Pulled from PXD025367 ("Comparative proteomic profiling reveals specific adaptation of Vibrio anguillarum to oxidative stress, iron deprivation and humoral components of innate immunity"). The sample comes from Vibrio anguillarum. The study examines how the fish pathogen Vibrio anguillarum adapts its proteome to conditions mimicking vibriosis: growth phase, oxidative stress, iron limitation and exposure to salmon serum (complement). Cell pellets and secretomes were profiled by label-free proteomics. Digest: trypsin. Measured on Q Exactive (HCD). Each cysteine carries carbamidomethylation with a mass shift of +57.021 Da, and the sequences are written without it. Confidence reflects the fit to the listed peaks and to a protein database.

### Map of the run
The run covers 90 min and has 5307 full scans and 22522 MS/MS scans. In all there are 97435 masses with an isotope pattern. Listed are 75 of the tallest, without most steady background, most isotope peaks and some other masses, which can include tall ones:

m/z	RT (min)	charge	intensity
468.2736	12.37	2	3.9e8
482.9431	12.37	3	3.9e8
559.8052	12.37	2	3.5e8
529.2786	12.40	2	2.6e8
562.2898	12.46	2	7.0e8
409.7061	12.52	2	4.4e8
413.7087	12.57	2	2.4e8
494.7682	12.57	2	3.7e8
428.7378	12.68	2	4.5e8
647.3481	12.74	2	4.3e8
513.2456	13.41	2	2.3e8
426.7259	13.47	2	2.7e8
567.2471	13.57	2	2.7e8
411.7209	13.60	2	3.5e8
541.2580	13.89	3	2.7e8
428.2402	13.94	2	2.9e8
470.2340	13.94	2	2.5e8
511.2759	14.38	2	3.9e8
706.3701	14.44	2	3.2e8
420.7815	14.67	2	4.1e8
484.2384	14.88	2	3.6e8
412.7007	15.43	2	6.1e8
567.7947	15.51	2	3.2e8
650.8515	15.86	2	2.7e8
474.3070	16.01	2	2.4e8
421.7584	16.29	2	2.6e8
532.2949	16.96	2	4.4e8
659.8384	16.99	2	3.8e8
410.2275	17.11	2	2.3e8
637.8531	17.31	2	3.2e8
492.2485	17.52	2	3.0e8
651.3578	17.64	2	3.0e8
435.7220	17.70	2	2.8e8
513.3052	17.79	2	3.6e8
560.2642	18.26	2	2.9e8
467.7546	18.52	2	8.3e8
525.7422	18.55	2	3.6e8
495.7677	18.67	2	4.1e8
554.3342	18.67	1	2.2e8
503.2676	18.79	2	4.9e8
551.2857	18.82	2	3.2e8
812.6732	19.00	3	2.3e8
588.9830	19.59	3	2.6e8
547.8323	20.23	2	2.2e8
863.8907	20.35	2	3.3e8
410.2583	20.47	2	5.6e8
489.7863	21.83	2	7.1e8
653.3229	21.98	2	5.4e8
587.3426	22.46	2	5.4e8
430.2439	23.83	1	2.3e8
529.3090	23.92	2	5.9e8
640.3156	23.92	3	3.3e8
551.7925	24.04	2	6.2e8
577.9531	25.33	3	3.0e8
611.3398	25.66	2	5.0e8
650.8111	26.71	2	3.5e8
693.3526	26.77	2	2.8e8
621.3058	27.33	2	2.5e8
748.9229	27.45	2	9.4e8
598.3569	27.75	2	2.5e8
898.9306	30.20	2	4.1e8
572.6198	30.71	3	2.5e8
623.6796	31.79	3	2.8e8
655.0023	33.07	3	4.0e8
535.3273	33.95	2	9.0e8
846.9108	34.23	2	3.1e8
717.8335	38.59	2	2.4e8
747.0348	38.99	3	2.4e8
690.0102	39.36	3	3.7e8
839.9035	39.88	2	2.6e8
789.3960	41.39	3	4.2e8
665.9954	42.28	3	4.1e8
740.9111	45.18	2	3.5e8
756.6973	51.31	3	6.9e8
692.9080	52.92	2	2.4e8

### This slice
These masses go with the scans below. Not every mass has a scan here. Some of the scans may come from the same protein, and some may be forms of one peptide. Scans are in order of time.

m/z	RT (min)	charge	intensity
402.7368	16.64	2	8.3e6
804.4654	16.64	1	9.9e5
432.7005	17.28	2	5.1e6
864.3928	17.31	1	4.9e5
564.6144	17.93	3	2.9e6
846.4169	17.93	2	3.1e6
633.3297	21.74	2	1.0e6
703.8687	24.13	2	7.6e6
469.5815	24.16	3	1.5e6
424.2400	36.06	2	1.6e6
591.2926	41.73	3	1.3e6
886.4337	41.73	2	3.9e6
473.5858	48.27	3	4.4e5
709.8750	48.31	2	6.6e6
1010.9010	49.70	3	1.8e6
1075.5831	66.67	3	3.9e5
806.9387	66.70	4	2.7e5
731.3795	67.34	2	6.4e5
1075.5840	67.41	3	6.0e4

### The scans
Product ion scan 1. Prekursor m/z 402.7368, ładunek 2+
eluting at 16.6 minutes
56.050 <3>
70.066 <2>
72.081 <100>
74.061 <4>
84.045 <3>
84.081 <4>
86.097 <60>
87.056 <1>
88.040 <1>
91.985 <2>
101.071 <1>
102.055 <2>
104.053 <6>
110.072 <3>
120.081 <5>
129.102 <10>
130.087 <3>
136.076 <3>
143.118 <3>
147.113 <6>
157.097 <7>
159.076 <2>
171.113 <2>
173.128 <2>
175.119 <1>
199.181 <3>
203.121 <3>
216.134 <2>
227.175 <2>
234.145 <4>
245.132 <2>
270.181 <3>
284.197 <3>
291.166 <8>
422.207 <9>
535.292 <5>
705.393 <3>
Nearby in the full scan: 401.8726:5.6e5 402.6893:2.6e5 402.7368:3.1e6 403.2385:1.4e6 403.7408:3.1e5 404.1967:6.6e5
Marked peaks:
m/z 147.113: y1
m/z 234.145: y2
m/z 291.166: y3
m/z 422.207: y4
m/z 535.292: y5
m/z 705.393: y7
m/z 157.097: b2
m/z 270.181: b3
m/z 130.087: y1-NH3
m/z 216.134: y2-H2O
m/z 129.102: a2
m/z 143.118: internal GI-CO
m/z 171.113: internal GI
m/z 199.181: internal II-CO
m/z 227.175: internal II
m/z 245.132: internal IM
m/z 284.197: internal GII
m/z 72.081: Imm-V
m/z 84.081: Imm-K-NH3
m/z 86.097: Imm-L/I
m/z 104.053: Imm-M
Sequence: VGIIMGSK (prob. 99%)
Source protein: N5-carboxyaminoimidazole ribonucleotide mutase (purE, A0A1Q1LCW8)

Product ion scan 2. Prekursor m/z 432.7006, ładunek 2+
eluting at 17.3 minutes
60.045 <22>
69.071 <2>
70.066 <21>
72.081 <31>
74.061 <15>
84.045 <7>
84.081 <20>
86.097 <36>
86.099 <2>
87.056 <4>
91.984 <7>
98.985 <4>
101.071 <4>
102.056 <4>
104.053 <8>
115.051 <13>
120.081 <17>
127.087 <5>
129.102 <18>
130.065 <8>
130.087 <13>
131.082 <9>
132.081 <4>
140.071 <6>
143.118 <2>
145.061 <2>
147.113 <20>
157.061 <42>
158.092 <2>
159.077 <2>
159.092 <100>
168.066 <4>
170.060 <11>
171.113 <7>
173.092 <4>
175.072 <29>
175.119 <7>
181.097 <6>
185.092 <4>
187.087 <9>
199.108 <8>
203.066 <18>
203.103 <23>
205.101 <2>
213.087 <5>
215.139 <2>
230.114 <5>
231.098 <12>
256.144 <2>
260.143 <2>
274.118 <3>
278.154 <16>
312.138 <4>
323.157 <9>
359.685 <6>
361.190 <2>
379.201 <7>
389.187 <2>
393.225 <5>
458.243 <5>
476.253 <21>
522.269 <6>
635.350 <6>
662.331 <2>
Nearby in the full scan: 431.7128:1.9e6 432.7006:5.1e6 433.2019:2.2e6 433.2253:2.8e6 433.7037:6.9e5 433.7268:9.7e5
Marked peaks:
m/z 147.113: y1
m/z 278.154: y2
m/z 379.201: y3
m/z 476.253: y4
m/z 662.331: y5
m/z 389.187: y6++
m/z 203.066: b2
m/z 129.102: y1-H2O
m/z 130.087: y1-NH3
m/z 260.143: y2-H2O
m/z 361.190: y3-H2O
m/z 458.243: y4-H2O
m/z 230.114: y4-NH3++
m/z 323.157: y5-NH3++
m/z 60.045: a1
m/z 175.072: a2
m/z 171.113: internal PT-CO
m/z 181.097: internal PT-H2O
m/z 199.108: internal PT
m/z 70.066: Imm-P
m/z 74.061: Imm-T
m/z 84.081: Imm-K-NH3
m/z 104.053: Imm-M
m/z 159.092: Imm-W
Sequence: SDWPTMK (prob. 99%)
Source protein: N5-carboxyaminoimidazole ribonucleotide mutase (purE, A0A1Q1LCW8)

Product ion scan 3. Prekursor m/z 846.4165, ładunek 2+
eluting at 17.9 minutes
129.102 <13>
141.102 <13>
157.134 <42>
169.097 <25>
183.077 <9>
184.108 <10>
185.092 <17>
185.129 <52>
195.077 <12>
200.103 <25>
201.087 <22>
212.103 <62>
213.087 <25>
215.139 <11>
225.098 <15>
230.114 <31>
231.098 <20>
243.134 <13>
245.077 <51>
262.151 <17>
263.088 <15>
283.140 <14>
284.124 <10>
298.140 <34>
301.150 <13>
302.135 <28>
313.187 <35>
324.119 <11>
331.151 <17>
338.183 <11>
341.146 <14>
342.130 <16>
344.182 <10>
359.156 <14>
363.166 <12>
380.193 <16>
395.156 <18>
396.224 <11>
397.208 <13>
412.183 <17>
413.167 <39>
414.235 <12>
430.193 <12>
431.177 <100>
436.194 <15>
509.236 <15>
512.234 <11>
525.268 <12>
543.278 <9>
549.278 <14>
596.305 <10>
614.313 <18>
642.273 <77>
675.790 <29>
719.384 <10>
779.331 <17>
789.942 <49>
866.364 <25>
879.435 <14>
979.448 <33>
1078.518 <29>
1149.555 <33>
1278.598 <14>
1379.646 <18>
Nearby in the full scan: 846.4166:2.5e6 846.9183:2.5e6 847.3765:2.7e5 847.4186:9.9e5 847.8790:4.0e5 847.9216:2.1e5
Marked peaks:
m/z 263.088: y2
m/z 431.177: y4
m/z 642.273: y6
m/z 779.331: y7
m/z 866.364: y8
m/z 979.448: y9
m/z 1078.518: y10
m/z 1149.555: y11
m/z 1278.598: y12
m/z 1379.646: y13
m/z 185.129: b2
m/z 313.187: b3
m/z 414.235: b4
m/z 543.278: b5
m/z 614.313: b6
m/z 245.077: y2-H2O
m/z 413.167: y4-H2O
m/z 396.224: b4-H2O
m/z 397.208: b4-NH3
m/z 525.268: b5-H2O
m/z 596.305: b6-H2O
m/z 157.134: a2
m/z 141.102: internal PA-CO
m/z 169.097: internal PA
m/z 183.077: internal EA-H2O
m/z 184.108: internal PN-CO
m/z 200.103: internal AQ
m/z 201.087: internal EA
m/z 212.103: internal PN
m/z 213.087: internal TE-H2O
m/z 225.098: internal SH
m/z 230.114: internal QT
m/z 231.098: internal TE
m/z 283.140: internal NPA
m/z 284.124: internal TEA-H2O
m/z 298.140: internal PAE
m/z 301.150: internal AQT
m/z 302.135: internal TEA
m/z 338.183: internal LSH
m/z 341.146: internal QTE-H2O
m/z 359.156: internal QTE
m/z 380.193: internal PNPA
m/z 412.183: internal NPAE
m/z 430.193: internal AQTE
m/z 436.194: internal SHPN
m/z 509.236: internal PNPAE
Sequence: LAQTEAVLSHPNPAED (prob. 99%)
Source protein: N5-carboxyaminoimidazole ribonucleotide mutase (purE, A0A1Q1LCW8)

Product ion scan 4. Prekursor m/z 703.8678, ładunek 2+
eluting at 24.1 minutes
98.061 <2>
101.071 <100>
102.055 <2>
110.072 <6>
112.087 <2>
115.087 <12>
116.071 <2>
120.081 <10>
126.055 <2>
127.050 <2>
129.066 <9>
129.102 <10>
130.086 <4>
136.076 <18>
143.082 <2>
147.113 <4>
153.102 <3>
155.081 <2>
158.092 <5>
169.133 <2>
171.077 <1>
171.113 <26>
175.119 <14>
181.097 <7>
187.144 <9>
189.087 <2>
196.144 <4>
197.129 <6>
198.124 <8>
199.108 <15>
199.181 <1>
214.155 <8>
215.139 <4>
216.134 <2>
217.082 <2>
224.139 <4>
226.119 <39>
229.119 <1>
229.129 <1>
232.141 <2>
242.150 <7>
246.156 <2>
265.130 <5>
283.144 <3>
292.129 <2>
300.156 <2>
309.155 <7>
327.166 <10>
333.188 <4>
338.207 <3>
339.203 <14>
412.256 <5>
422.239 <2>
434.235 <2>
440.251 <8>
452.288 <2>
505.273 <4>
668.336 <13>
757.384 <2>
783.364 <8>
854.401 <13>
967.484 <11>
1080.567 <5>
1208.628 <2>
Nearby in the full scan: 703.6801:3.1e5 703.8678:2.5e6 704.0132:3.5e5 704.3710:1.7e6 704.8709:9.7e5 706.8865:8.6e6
Marked peaks:
m/z 175.119: y1
m/z 246.156: y2
m/z 333.188: y3
m/z 434.235: y4
m/z 505.273: y5
m/z 668.336: y6
m/z 783.364: y7
m/z 854.401: y8
m/z 967.484: y9
m/z 1080.567: y10
m/z 1208.628: y11
m/z 199.108: b2
m/z 327.166: b3
m/z 440.251: b4
m/z 158.092: y1-NH3
m/z 229.129: y2-NH3
m/z 181.097: b2-H2O
m/z 309.155: b3-H2O
m/z 422.239: b4-H2O
m/z 171.113: a2
m/z 412.256: a4
m/z 300.156: internal LAD
m/z 339.203: internal PQL
m/z 452.288: internal PQLL
m/z 101.071: Imm-Q
m/z 112.087: Imm-R-NH3
m/z 136.076: Imm-Y
Sequence: TPQLLADYATSAR (prob. 99%)
Source protein: N5-carboxyaminoimidazole ribonucleotide mutase (purE, A0A1Q1LCW8)

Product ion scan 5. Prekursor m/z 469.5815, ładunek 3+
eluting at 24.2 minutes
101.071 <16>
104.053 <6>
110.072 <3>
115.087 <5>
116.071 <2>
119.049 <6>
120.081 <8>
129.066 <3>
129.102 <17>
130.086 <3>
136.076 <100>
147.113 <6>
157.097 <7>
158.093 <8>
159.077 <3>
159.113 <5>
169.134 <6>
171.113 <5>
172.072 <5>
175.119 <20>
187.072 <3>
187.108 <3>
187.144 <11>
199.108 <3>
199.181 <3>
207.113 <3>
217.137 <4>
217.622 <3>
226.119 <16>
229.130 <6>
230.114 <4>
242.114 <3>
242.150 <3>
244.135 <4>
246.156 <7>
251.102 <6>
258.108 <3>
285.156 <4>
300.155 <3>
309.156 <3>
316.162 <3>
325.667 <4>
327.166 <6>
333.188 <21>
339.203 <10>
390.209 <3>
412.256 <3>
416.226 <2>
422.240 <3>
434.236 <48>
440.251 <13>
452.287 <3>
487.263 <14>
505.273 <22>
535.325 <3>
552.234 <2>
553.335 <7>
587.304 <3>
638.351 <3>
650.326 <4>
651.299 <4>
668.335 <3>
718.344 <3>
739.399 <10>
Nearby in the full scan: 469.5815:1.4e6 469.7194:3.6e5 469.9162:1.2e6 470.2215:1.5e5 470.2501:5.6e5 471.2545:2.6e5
Same neutral mass as scan 4, at another charge and at about the same time. Shared peaks include that scan's b3, b4, y1, y2, y3, y4, y5 and y6.
Marked peaks:
m/z 175.119: y1
m/z 246.156: y2
m/z 333.188: y3
m/z 434.236: y4
m/z 217.622: y4++
m/z 505.273: y5
m/z 668.335: y6
m/z 199.108: b2
m/z 327.166: b3
m/z 440.251: b4
m/z 553.335: b5
m/z 739.399: b7
m/z 158.093: y1-NH3
m/z 229.130: y2-NH3
m/z 316.162: y3-NH3
m/z 416.226: y4-H2O
m/z 487.263: y5-H2O
m/z 244.135: y5-H2O++
m/z 650.326: y6-H2O
m/z 325.667: y6-H2O++
m/z 309.156: b3-H2O
m/z 422.240: b4-H2O
m/z 535.325: b5-H2O
m/z 171.113: a2
m/z 412.256: a4
m/z 159.077: internal SA
m/z 187.072: internal AD
m/z 226.119: internal PQ
m/z 242.150: internal QL
m/z 300.155: internal LAD
m/z 339.203: internal PQL
m/z 452.287: internal PQLL
m/z 638.351: internal PQLLAD
m/z 101.071: Imm-Q
m/z 136.076: Imm-Y
Sequence: TPQLLADYATSAR (prob. 99%)
Source protein: N5-carboxyaminoimidazole ribonucleotide mutase (purE, A0A1Q1LCW8)

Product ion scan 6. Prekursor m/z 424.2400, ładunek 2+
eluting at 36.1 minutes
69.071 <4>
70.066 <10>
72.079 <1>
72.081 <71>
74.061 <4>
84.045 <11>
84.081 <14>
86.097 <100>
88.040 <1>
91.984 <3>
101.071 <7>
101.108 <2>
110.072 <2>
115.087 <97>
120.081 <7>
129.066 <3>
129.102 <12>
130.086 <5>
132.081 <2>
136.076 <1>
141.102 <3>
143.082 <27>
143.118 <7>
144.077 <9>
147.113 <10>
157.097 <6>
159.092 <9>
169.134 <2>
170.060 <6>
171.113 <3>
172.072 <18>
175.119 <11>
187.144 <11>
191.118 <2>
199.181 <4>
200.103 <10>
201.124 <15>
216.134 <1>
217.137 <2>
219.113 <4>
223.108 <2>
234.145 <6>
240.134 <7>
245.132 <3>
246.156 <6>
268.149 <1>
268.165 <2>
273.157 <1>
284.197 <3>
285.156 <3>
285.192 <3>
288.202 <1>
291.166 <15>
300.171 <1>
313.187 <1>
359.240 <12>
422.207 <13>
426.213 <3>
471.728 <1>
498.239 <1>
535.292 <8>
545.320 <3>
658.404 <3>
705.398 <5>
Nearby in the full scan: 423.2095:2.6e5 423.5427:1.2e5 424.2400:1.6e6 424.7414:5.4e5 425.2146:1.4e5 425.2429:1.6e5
Against scan 1, the neutral mass is about 43.01 Da heavier. The peaks in common include scan 1's y1, y2, y3, y4, y5 and y7. Moved by the same mass: scan 1's b2 to 200.103, b3 to 313.187.
Marked peaks:
m/z 147.113: y1
m/z 234.145: y2
m/z 291.166: y3
m/z 422.207: y4
m/z 535.292: y5
m/z 268.149: y5++
m/z 705.398: y7
m/z 143.082: b1
m/z 200.103: b2
m/z 313.187: b3
m/z 129.102: y1-H2O
m/z 130.086: y1-NH3
m/z 216.134: y2-H2O
m/z 273.157: y3-H2O
m/z 115.087: a1
m/z 285.192: a3
m/z 143.118: internal GI-CO
m/z 171.113: internal GI
m/z 217.137: internal IM-CO
m/z 245.132: internal IM
m/z 284.197: internal GII
m/z 72.081: Imm-V
m/z 84.081: Imm-K-NH3
m/z 86.097: Imm-L/I
m/z 101.108: Imm-K
Sequence: [+43.0058]-VGIIMGSK (prob. 90%)
Source protein: N5-carboxyaminoimidazole ribonucleotide mutase (purE, A0A1Q1LCW8)

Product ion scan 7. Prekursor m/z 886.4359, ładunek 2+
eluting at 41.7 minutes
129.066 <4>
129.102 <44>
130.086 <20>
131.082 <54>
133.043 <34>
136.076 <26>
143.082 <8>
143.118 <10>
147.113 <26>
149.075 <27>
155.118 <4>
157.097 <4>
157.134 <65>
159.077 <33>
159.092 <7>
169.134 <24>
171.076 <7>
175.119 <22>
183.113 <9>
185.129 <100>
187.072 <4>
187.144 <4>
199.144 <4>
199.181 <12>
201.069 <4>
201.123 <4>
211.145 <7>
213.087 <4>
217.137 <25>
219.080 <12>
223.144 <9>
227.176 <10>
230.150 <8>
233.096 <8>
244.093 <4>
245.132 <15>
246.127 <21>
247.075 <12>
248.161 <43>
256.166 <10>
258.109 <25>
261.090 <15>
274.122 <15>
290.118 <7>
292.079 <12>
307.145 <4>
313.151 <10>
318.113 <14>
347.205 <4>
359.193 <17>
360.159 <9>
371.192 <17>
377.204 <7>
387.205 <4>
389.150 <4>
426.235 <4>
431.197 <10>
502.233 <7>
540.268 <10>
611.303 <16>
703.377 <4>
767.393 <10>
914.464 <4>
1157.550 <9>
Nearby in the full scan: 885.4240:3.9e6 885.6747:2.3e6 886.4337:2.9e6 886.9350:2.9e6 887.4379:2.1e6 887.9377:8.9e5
Marked peaks:
m/z 147.113: y1
m/z 248.161: y2
m/z 377.204: y3
m/z 540.268: y4
m/z 611.303: y5
m/z 767.393: y7
m/z 914.464: y8
m/z 1157.550: y10
m/z 185.129: b2
m/z 256.166: b3
m/z 371.192: b4
m/z 502.233: b5
m/z 129.102: y1-H2O
m/z 130.086: y1-NH3
m/z 230.150: y2-H2O
m/z 359.193: y3-H2O
m/z 157.134: a2
m/z 143.082: internal AA
m/z 157.097: internal GV
m/z 159.077: internal AD-CO
m/z 187.072: internal AD
m/z 217.137: internal ML-CO
m/z 219.080: internal DM-CO
m/z 244.093: internal DQ
m/z 245.132: internal ML
m/z 247.075: internal DM
m/z 258.109: internal AAD
m/z 318.113: internal ADM
m/z 360.159: internal DML
m/z 389.150: internal AADM
m/z 431.197: internal ADML
m/z 136.076: Imm-Y
Sequence: LAADMLDQFGVAYETK (prob. 99%)
Source protein: N5-carboxyaminoimidazole ribonucleotide mutase (purE, A0A1Q1LCW8)

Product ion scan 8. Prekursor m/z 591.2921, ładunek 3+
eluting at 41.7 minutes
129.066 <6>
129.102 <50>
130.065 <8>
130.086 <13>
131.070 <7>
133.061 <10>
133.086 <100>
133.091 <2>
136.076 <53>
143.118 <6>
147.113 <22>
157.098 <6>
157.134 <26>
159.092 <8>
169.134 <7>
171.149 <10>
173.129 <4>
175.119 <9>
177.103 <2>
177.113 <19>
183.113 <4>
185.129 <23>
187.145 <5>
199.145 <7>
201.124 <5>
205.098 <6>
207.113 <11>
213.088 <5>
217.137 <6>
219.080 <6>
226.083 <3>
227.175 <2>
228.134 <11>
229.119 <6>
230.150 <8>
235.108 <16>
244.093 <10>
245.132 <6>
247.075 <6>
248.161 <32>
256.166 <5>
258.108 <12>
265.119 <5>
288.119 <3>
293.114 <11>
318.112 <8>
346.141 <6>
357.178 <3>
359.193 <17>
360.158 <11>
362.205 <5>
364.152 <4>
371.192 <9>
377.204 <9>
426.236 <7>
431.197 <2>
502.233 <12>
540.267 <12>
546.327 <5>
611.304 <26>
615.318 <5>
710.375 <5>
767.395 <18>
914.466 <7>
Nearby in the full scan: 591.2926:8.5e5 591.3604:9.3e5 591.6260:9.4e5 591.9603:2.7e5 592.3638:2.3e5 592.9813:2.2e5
Same neutral mass as scan 7, at another charge and at about the same time. Shared peaks include that scan's b5, y1, y2, y3, y4, y5, y7 and y8.
Marked peaks:
m/z 147.113: y1
m/z 248.161: y2
m/z 377.204: y3
m/z 540.267: y4
m/z 611.304: y5
m/z 710.375: y6
m/z 767.395: y7
m/z 914.466: y8
m/z 185.129: b2
m/z 256.166: b3
m/z 371.192: b4
m/z 502.233: b5
m/z 615.318: b6
m/z 129.102: y1-H2O
m/z 130.086: y1-NH3
m/z 230.150: y2-H2O
m/z 359.193: y3-H2O
m/z 157.134: a2
m/z 157.098: internal GV
m/z 177.103: internal FG-CO
m/z 201.124: internal LD-CO
m/z 205.098: internal FG
m/z 207.113: internal AY-CO
m/z 217.137: internal ML-CO
m/z 219.080: internal DM-CO
m/z 228.134: internal GVA
m/z 229.119: internal LD
m/z 235.108: internal AY
m/z 244.093: internal DQ
m/z 245.132: internal ML
m/z 247.075: internal DM
m/z 258.108: internal AAD
m/z 265.119: internal YE-CO
m/z 293.114: internal YE
m/z 318.112: internal ADM
m/z 346.141: internal AYE-H2O
m/z 357.178: internal LDQ
m/z 360.158: internal DML
m/z 364.152: internal AYE
m/z 431.197: internal ADML
m/z 136.076: Imm-Y
Sequence: LAADMLDQFGVAYETK (prob. 99%)
Source protein: N5-carboxyaminoimidazole ribonucleotide mutase (purE, A0A1Q1LCW8)

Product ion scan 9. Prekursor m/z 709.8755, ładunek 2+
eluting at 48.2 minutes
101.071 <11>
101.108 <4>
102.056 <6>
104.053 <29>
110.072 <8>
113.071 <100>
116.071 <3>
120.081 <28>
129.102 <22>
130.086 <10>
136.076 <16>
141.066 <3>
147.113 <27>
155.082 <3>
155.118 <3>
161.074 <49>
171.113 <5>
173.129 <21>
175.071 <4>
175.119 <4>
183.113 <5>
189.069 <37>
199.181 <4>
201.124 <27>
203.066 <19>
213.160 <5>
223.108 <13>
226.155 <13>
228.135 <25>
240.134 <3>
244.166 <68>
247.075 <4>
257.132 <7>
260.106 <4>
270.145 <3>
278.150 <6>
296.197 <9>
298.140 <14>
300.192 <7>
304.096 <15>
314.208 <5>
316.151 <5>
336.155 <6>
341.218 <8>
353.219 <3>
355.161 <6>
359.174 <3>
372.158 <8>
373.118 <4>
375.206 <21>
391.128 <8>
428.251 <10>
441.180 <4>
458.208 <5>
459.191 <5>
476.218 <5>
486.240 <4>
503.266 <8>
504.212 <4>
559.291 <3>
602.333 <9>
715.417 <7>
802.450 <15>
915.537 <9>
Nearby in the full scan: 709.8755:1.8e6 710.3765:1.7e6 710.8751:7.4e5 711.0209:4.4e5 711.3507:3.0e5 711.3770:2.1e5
Marked peaks:
m/z 147.113: y1
m/z 244.166: y2
m/z 375.206: y3
m/z 503.266: y4
m/z 602.333: y5
m/z 715.417: y6
m/z 802.450: y7
m/z 915.537: y8
m/z 189.069: b2
m/z 304.096: b3
m/z 391.128: b4
m/z 504.212: b5
m/z 129.102: y1-H2O
m/z 130.086: y1-NH3
m/z 226.155: y2-H2O
m/z 486.240: y4-NH3
m/z 373.118: b4-H2O
m/z 161.074: a2
m/z 476.218: a5
m/z 173.129: internal SL-CO
m/z 175.071: internal DS-CO
m/z 183.113: internal SL-H2O
m/z 201.124: internal SL
m/z 203.066: internal DS
m/z 213.160: internal IV
m/z 228.135: internal VQ
m/z 247.075: internal MD
m/z 260.106: internal QM
m/z 296.197: internal SLL-H2O
m/z 298.140: internal DSL-H2O
m/z 300.192: internal SIV
m/z 314.208: internal SLL
m/z 316.151: internal DSL
m/z 341.218: internal IVQ
m/z 359.174: internal VQM
m/z 428.251: internal SIVQ
m/z 101.071: Imm-Q
m/z 101.108: Imm-K
m/z 104.053: Imm-M
Sequence: GMDSLLSIVQMPK (prob. 99%)
Source protein: N5-carboxyaminoimidazole ribonucleotide mutase (purE, A0A1Q1LCW8)

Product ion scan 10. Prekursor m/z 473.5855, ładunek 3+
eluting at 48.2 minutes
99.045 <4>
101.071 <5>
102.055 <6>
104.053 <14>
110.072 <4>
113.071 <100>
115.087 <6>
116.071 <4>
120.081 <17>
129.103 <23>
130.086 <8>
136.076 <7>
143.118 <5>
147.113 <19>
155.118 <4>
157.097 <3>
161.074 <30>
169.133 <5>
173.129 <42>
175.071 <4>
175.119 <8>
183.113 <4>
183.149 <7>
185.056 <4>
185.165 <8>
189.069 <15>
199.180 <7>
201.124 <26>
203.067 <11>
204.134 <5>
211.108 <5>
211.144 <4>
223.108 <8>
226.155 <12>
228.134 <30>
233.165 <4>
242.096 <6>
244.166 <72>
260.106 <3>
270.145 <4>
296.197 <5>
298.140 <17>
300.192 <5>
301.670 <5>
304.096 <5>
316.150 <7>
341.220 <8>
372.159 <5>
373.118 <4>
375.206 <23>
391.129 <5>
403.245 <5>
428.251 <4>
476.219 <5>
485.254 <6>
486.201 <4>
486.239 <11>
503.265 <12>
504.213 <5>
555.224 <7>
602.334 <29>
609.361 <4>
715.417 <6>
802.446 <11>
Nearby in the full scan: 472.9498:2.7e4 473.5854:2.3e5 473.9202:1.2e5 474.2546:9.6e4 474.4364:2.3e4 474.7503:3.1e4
Same neutral mass as scan 9, in a different charge state and at about the same time. Recurring here: scan 9's b5, y1, y2, y3, y4, y5, y6 and y7.
Marked peaks:
m/z 147.113: y1
m/z 244.166: y2
m/z 375.206: y3
m/z 503.265: y4
m/z 602.334: y5
m/z 301.670: y5++
m/z 715.417: y6
m/z 802.446: y7
m/z 189.069: b2
m/z 304.096: b3
m/z 391.129: b4
m/z 504.213: b5
m/z 129.103: y1-H2O
m/z 130.086: y1-NH3
m/z 226.155: y2-H2O
m/z 485.254: y4-H2O
m/z 486.239: y4-NH3
m/z 373.118: b4-H2O
m/z 486.201: b5-H2O
m/z 161.074: a2
m/z 476.219: a5
m/z 298.140: internal DSL-H2O
m/z 300.192: internal SIV
m/z 316.150: internal DSL
m/z 341.220: internal IVQ
m/z 428.251: internal SIVQ
m/z 101.071: Imm-Q
m/z 104.053: Imm-M
Sequence: GMDSLLSIVQMPK (prob. 99%)
Source protein: N5-carboxyaminoimidazole ribonucleotide mutase (purE, A0A1Q1LCW8)

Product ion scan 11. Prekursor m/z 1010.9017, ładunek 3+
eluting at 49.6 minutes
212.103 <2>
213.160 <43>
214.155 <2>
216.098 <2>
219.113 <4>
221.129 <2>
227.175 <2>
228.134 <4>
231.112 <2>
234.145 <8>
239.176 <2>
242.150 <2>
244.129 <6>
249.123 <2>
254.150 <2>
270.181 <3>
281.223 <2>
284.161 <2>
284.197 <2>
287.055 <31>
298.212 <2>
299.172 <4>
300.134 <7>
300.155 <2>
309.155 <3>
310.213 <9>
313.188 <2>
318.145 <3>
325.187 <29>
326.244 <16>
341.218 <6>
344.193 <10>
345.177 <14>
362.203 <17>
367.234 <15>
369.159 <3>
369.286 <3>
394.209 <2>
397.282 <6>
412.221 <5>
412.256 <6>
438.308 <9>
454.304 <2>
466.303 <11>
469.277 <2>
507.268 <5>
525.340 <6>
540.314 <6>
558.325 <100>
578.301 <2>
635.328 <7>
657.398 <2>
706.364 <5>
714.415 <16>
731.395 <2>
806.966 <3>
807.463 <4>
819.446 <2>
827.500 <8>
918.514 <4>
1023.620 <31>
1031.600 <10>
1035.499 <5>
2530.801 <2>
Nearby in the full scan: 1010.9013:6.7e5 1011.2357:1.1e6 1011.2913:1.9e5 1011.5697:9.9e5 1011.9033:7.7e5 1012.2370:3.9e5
Marked peaks:
m/z 234.145: y2
m/z 362.203: y3
m/z 558.325: y5
m/z 657.398: y6
m/z 714.415: y7
m/z 827.500: y8
m/z 1023.620: y10
m/z 807.463: y16++
m/z 213.160: b2
m/z 326.244: b3
m/z 397.282: b4
m/z 454.304: b5
m/z 525.340: b6
m/z 918.514: b11
m/z 1031.600: b12
m/z 344.193: y3-H2O
m/z 345.177: y3-NH3
m/z 540.314: y5-H2O
m/z 369.286: a4
m/z 216.098: internal QS
m/z 219.113: internal AF
m/z 221.129: internal FT-CO
m/z 227.175: internal II
m/z 228.134: internal VQ
m/z 231.112: internal FT-H2O
m/z 242.150: internal IAG
m/z 244.129: internal TAA
m/z 249.123: internal FT
m/z 254.150: internal GVP
m/z 270.181: internal VLG
m/z 298.212: internal IIA
m/z 310.213: internal LPV
m/z 313.188: internal IAGA
m/z 325.187: internal PVQ
m/z 367.234: internal PVLG
m/z 412.221: internal PVQS
m/z 466.303: internal PVLGV
Sequence: VIIAGAGGAAHLPGMTAAFTSLPVLGVPVQSK (prob. 90%)
Source protein: N5-carboxyaminoimidazole ribonucleotide mutase (purE, A0A1Q1LCW8)

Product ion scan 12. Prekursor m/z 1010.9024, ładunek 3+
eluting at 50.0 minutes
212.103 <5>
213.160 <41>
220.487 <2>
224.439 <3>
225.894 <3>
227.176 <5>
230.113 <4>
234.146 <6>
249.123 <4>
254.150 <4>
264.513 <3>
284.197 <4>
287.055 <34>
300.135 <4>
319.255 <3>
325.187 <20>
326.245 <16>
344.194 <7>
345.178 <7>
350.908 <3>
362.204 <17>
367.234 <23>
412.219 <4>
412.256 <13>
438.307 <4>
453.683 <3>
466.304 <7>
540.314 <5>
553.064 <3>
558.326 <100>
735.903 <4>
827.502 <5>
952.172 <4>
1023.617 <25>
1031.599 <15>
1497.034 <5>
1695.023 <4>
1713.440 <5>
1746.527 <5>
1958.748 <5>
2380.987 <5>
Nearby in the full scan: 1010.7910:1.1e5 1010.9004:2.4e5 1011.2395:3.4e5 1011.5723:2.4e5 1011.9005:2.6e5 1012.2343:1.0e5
Same precursor as scan 11 and at about the same time. Shared peaks include scan 11's b2, b3, b12, y2, y3, y5, y8 and y10.
Marked peaks:
m/z 234.146: y2
m/z 362.204: y3
m/z 558.326: y5
m/z 827.502: y8
m/z 1023.617: y10
m/z 213.160: b2
m/z 326.245: b3
m/z 1031.599: b12
m/z 344.194: y3-H2O
m/z 345.178: y3-NH3
m/z 540.314: y5-H2O
m/z 735.903: b17-H2O++
m/z 227.176: internal II
m/z 249.123: internal FT
m/z 254.150: internal GVP
m/z 325.187: internal PVQ
m/z 367.234: internal PVLG
m/z 412.219: internal PVQS
m/z 466.304: internal PVLGV
Sequence: VIIAGAGGAAHLPGMTAAFTSLPVLGVPVQSK (prob. 90%)
Source protein: N5-carboxyaminoimidazole ribonucleotide mutase (purE, A0A1Q1LCW8)

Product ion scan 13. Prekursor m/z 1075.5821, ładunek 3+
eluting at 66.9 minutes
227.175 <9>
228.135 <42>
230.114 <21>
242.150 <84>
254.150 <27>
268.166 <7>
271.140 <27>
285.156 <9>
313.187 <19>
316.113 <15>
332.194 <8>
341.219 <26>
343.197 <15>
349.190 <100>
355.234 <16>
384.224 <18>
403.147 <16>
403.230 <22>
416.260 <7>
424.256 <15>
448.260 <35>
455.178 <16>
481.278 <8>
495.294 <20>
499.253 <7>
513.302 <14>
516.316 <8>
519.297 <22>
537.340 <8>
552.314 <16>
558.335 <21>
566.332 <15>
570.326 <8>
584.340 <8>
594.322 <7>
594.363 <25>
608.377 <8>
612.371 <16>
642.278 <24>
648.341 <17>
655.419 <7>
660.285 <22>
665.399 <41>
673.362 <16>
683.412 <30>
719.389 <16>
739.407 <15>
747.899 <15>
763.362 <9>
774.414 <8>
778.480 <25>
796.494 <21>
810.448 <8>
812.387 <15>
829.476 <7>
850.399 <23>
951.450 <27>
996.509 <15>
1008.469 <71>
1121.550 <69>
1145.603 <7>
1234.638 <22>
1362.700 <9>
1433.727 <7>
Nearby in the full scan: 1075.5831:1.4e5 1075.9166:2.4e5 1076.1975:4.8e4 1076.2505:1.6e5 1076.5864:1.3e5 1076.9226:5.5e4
Marked peaks:
m/z 349.190: y3
m/z 448.260: y4
m/z 519.297: y5
m/z 648.341: y6
m/z 763.362: y7
m/z 850.399: y8
m/z 951.450: y9
m/z 1008.469: y10
m/z 1121.550: y11
m/z 1234.638: y12
m/z 1362.700: y13
m/z 1433.727: y14
m/z 242.150: b3
m/z 341.219: b4
m/z 612.371: b7
m/z 683.412: b8
m/z 796.494: b9
m/z 481.278: b6-H2O
m/z 594.363: b7-H2O
m/z 665.399: b8-H2O
m/z 778.480: b9-H2O
m/z 655.419: a8
m/z 227.175: internal LL
m/z 228.135: internal AVG
m/z 271.140: internal AAQ
m/z 313.187: internal AQI
m/z 316.113: internal DEA
m/z 343.197: internal GTLA
m/z 355.234: internal QII
m/z 384.224: internal LAAQ
m/z 403.147: internal SDEA
Sequence: GIAVGTLAIGEAGAANAGLLAAQIIGTSDEAVMAK (prob. 99%)
Source protein: N5-carboxyaminoimidazole ribonucleotide mutase (purE, A0A1Q1LCW8)

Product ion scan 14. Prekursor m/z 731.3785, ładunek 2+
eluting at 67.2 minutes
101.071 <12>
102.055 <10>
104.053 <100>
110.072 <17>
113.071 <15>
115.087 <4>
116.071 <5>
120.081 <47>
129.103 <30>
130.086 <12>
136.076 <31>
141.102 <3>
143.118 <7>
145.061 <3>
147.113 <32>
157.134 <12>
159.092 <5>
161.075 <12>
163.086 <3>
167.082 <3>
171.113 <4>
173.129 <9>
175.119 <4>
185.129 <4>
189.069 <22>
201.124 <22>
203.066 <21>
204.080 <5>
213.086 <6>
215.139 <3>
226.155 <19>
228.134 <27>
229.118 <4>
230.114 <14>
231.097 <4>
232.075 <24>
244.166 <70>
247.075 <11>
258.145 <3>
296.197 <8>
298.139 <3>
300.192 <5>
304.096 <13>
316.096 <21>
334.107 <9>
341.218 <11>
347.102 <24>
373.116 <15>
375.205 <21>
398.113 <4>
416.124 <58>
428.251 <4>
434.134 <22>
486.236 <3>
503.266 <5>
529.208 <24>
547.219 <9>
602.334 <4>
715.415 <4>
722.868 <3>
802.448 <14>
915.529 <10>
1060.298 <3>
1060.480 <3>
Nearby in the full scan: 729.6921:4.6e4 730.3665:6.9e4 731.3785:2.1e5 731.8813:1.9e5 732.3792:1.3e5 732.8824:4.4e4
Compared with scan 9, the neutral mass is about 43.01 Da heavier. Recurring here: scan 9's y1, y2, y3, y4, y5, y6, y7 and y8. Shifted by that mass: scan 9's b2 to 232.075, b3 to 347.102, b4 to 434.134, b5 to 547.219.
Marked peaks:
m/z 147.113: y1
m/z 244.166: y2
m/z 375.205: y3
m/z 503.266: y4
m/z 602.334: y5
m/z 715.415: y6
m/z 802.448: y7
m/z 915.529: y8
m/z 232.075: b2
m/z 347.102: b3
m/z 434.134: b4
m/z 547.219: b5
m/z 129.103: y1-H2O
m/z 130.086: y1-NH3
m/z 226.155: y2-H2O
m/z 486.236: y4-NH3
m/z 416.124: b4-H2O
m/z 529.208: b5-H2O
m/z 204.080: a2
m/z 722.868: parent-NH3++
m/z 173.129: internal SL-CO
m/z 201.124: internal SL
m/z 203.066: internal DS
m/z 228.134: internal VQ
m/z 247.075: internal MD
m/z 300.192: internal SIV
m/z 316.096: internal MDS-H2O
m/z 334.107: internal MDS
m/z 341.218: internal IVQ
m/z 428.251: internal SIVQ
m/z 101.071: Imm-Q
m/z 104.053: Imm-M
Sequence: [+43.0058]-GMDSLLSIVQMPK (prob. 90%)
Source protein: N5-carboxyaminoimidazole ribonucleotide mutase (purE, A0A1Q1LCW8)

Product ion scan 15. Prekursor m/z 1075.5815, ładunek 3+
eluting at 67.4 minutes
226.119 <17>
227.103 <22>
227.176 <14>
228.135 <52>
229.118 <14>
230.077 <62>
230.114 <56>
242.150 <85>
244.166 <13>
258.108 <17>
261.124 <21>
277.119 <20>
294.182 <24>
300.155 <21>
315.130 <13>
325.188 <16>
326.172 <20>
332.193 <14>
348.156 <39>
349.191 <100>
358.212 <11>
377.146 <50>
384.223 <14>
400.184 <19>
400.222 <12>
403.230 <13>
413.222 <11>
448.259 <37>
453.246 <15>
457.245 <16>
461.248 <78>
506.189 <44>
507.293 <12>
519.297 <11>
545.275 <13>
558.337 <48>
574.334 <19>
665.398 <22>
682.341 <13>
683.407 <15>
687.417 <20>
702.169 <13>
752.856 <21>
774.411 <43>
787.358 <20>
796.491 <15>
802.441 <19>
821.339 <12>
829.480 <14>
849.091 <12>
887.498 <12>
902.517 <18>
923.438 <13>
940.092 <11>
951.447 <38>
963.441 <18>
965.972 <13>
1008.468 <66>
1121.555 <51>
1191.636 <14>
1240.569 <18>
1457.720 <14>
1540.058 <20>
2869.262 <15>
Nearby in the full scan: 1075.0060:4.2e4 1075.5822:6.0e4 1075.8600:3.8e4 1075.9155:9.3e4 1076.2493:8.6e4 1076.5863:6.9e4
The same precursor as scan 13. Recurring here: scan 13's b8, b9, y3, y4, y5, y9, y10 and y11.
Marked peaks:
m/z 349.191: y3
m/z 448.259: y4
m/z 519.297: y5
m/z 951.447: y9
m/z 1008.468: y10
m/z 1121.555: y11
m/z 242.150: b3
m/z 683.407: b8
m/z 796.491: b9
m/z 665.398: b8-H2O
m/z 228.135: internal AVG
m/z 258.108: internal GEA
m/z 300.155: internal IGE
m/z 315.130: internal GEAG
m/z 384.223: internal LAAQ
Sequence: GIAVGTLAIGEAGAANAGLLAAQIIGTSDEAVMAK (prob. 90%)
Source protein: N5-carboxyaminoimidazole ribonucleotide mutase (purE, A0A1Q1LCW8)

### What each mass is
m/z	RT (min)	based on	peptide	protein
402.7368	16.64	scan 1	VGIIMGSK	purE
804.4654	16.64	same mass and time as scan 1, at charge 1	VGIIMGSK	purE
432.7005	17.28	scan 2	SDWPTMK	purE
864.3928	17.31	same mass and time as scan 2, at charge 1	SDWPTMK	purE
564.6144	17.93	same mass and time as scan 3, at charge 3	LAQTEAVLSHPNPAED	purE
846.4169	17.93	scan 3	LAQTEAVLSHPNPAED	purE
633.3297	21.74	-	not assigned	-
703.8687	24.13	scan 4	TPQLLADYATSAR	purE
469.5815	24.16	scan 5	TPQLLADYATSAR	purE
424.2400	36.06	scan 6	[+43.0058]-VGIIMGSK	purE
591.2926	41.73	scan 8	LAADMLDQFGVAYETK	purE
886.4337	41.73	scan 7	LAADMLDQFGVAYETK	purE
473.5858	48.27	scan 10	GMDSLLSIVQMPK	purE
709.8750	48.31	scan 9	GMDSLLSIVQMPK	purE
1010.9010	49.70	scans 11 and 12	VIIAGAGGAAHLPGMTAAFTSLPVLGVPVQSK	purE
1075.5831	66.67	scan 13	GIAVGTLAIGEAGAANAGLLAAQIIGTSDEAVMAK	purE
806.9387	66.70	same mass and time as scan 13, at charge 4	GIAVGTLAIGEAGAANAGLLAAQIIGTSDEAVMAK	purE
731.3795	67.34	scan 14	[+43.0058]-GMDSLLSIVQMPK	purE
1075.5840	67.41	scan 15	GIAVGTLAIGEAGAANAGLLAAQIIGTSDEAVMAK	purE

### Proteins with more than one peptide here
- Scans 1, 2, 3, 4, 5, 6, 7, 8, 9, 10, 11, 12, 13, 14 and 15: 8 peptides of N5-carboxyaminoimidazole ribonucleotide mutase (purE, A0A1Q1LCW8). These scans cover residues 3-33, 40-52, 58-89, 93-140 and 146-161 of its 161 residues.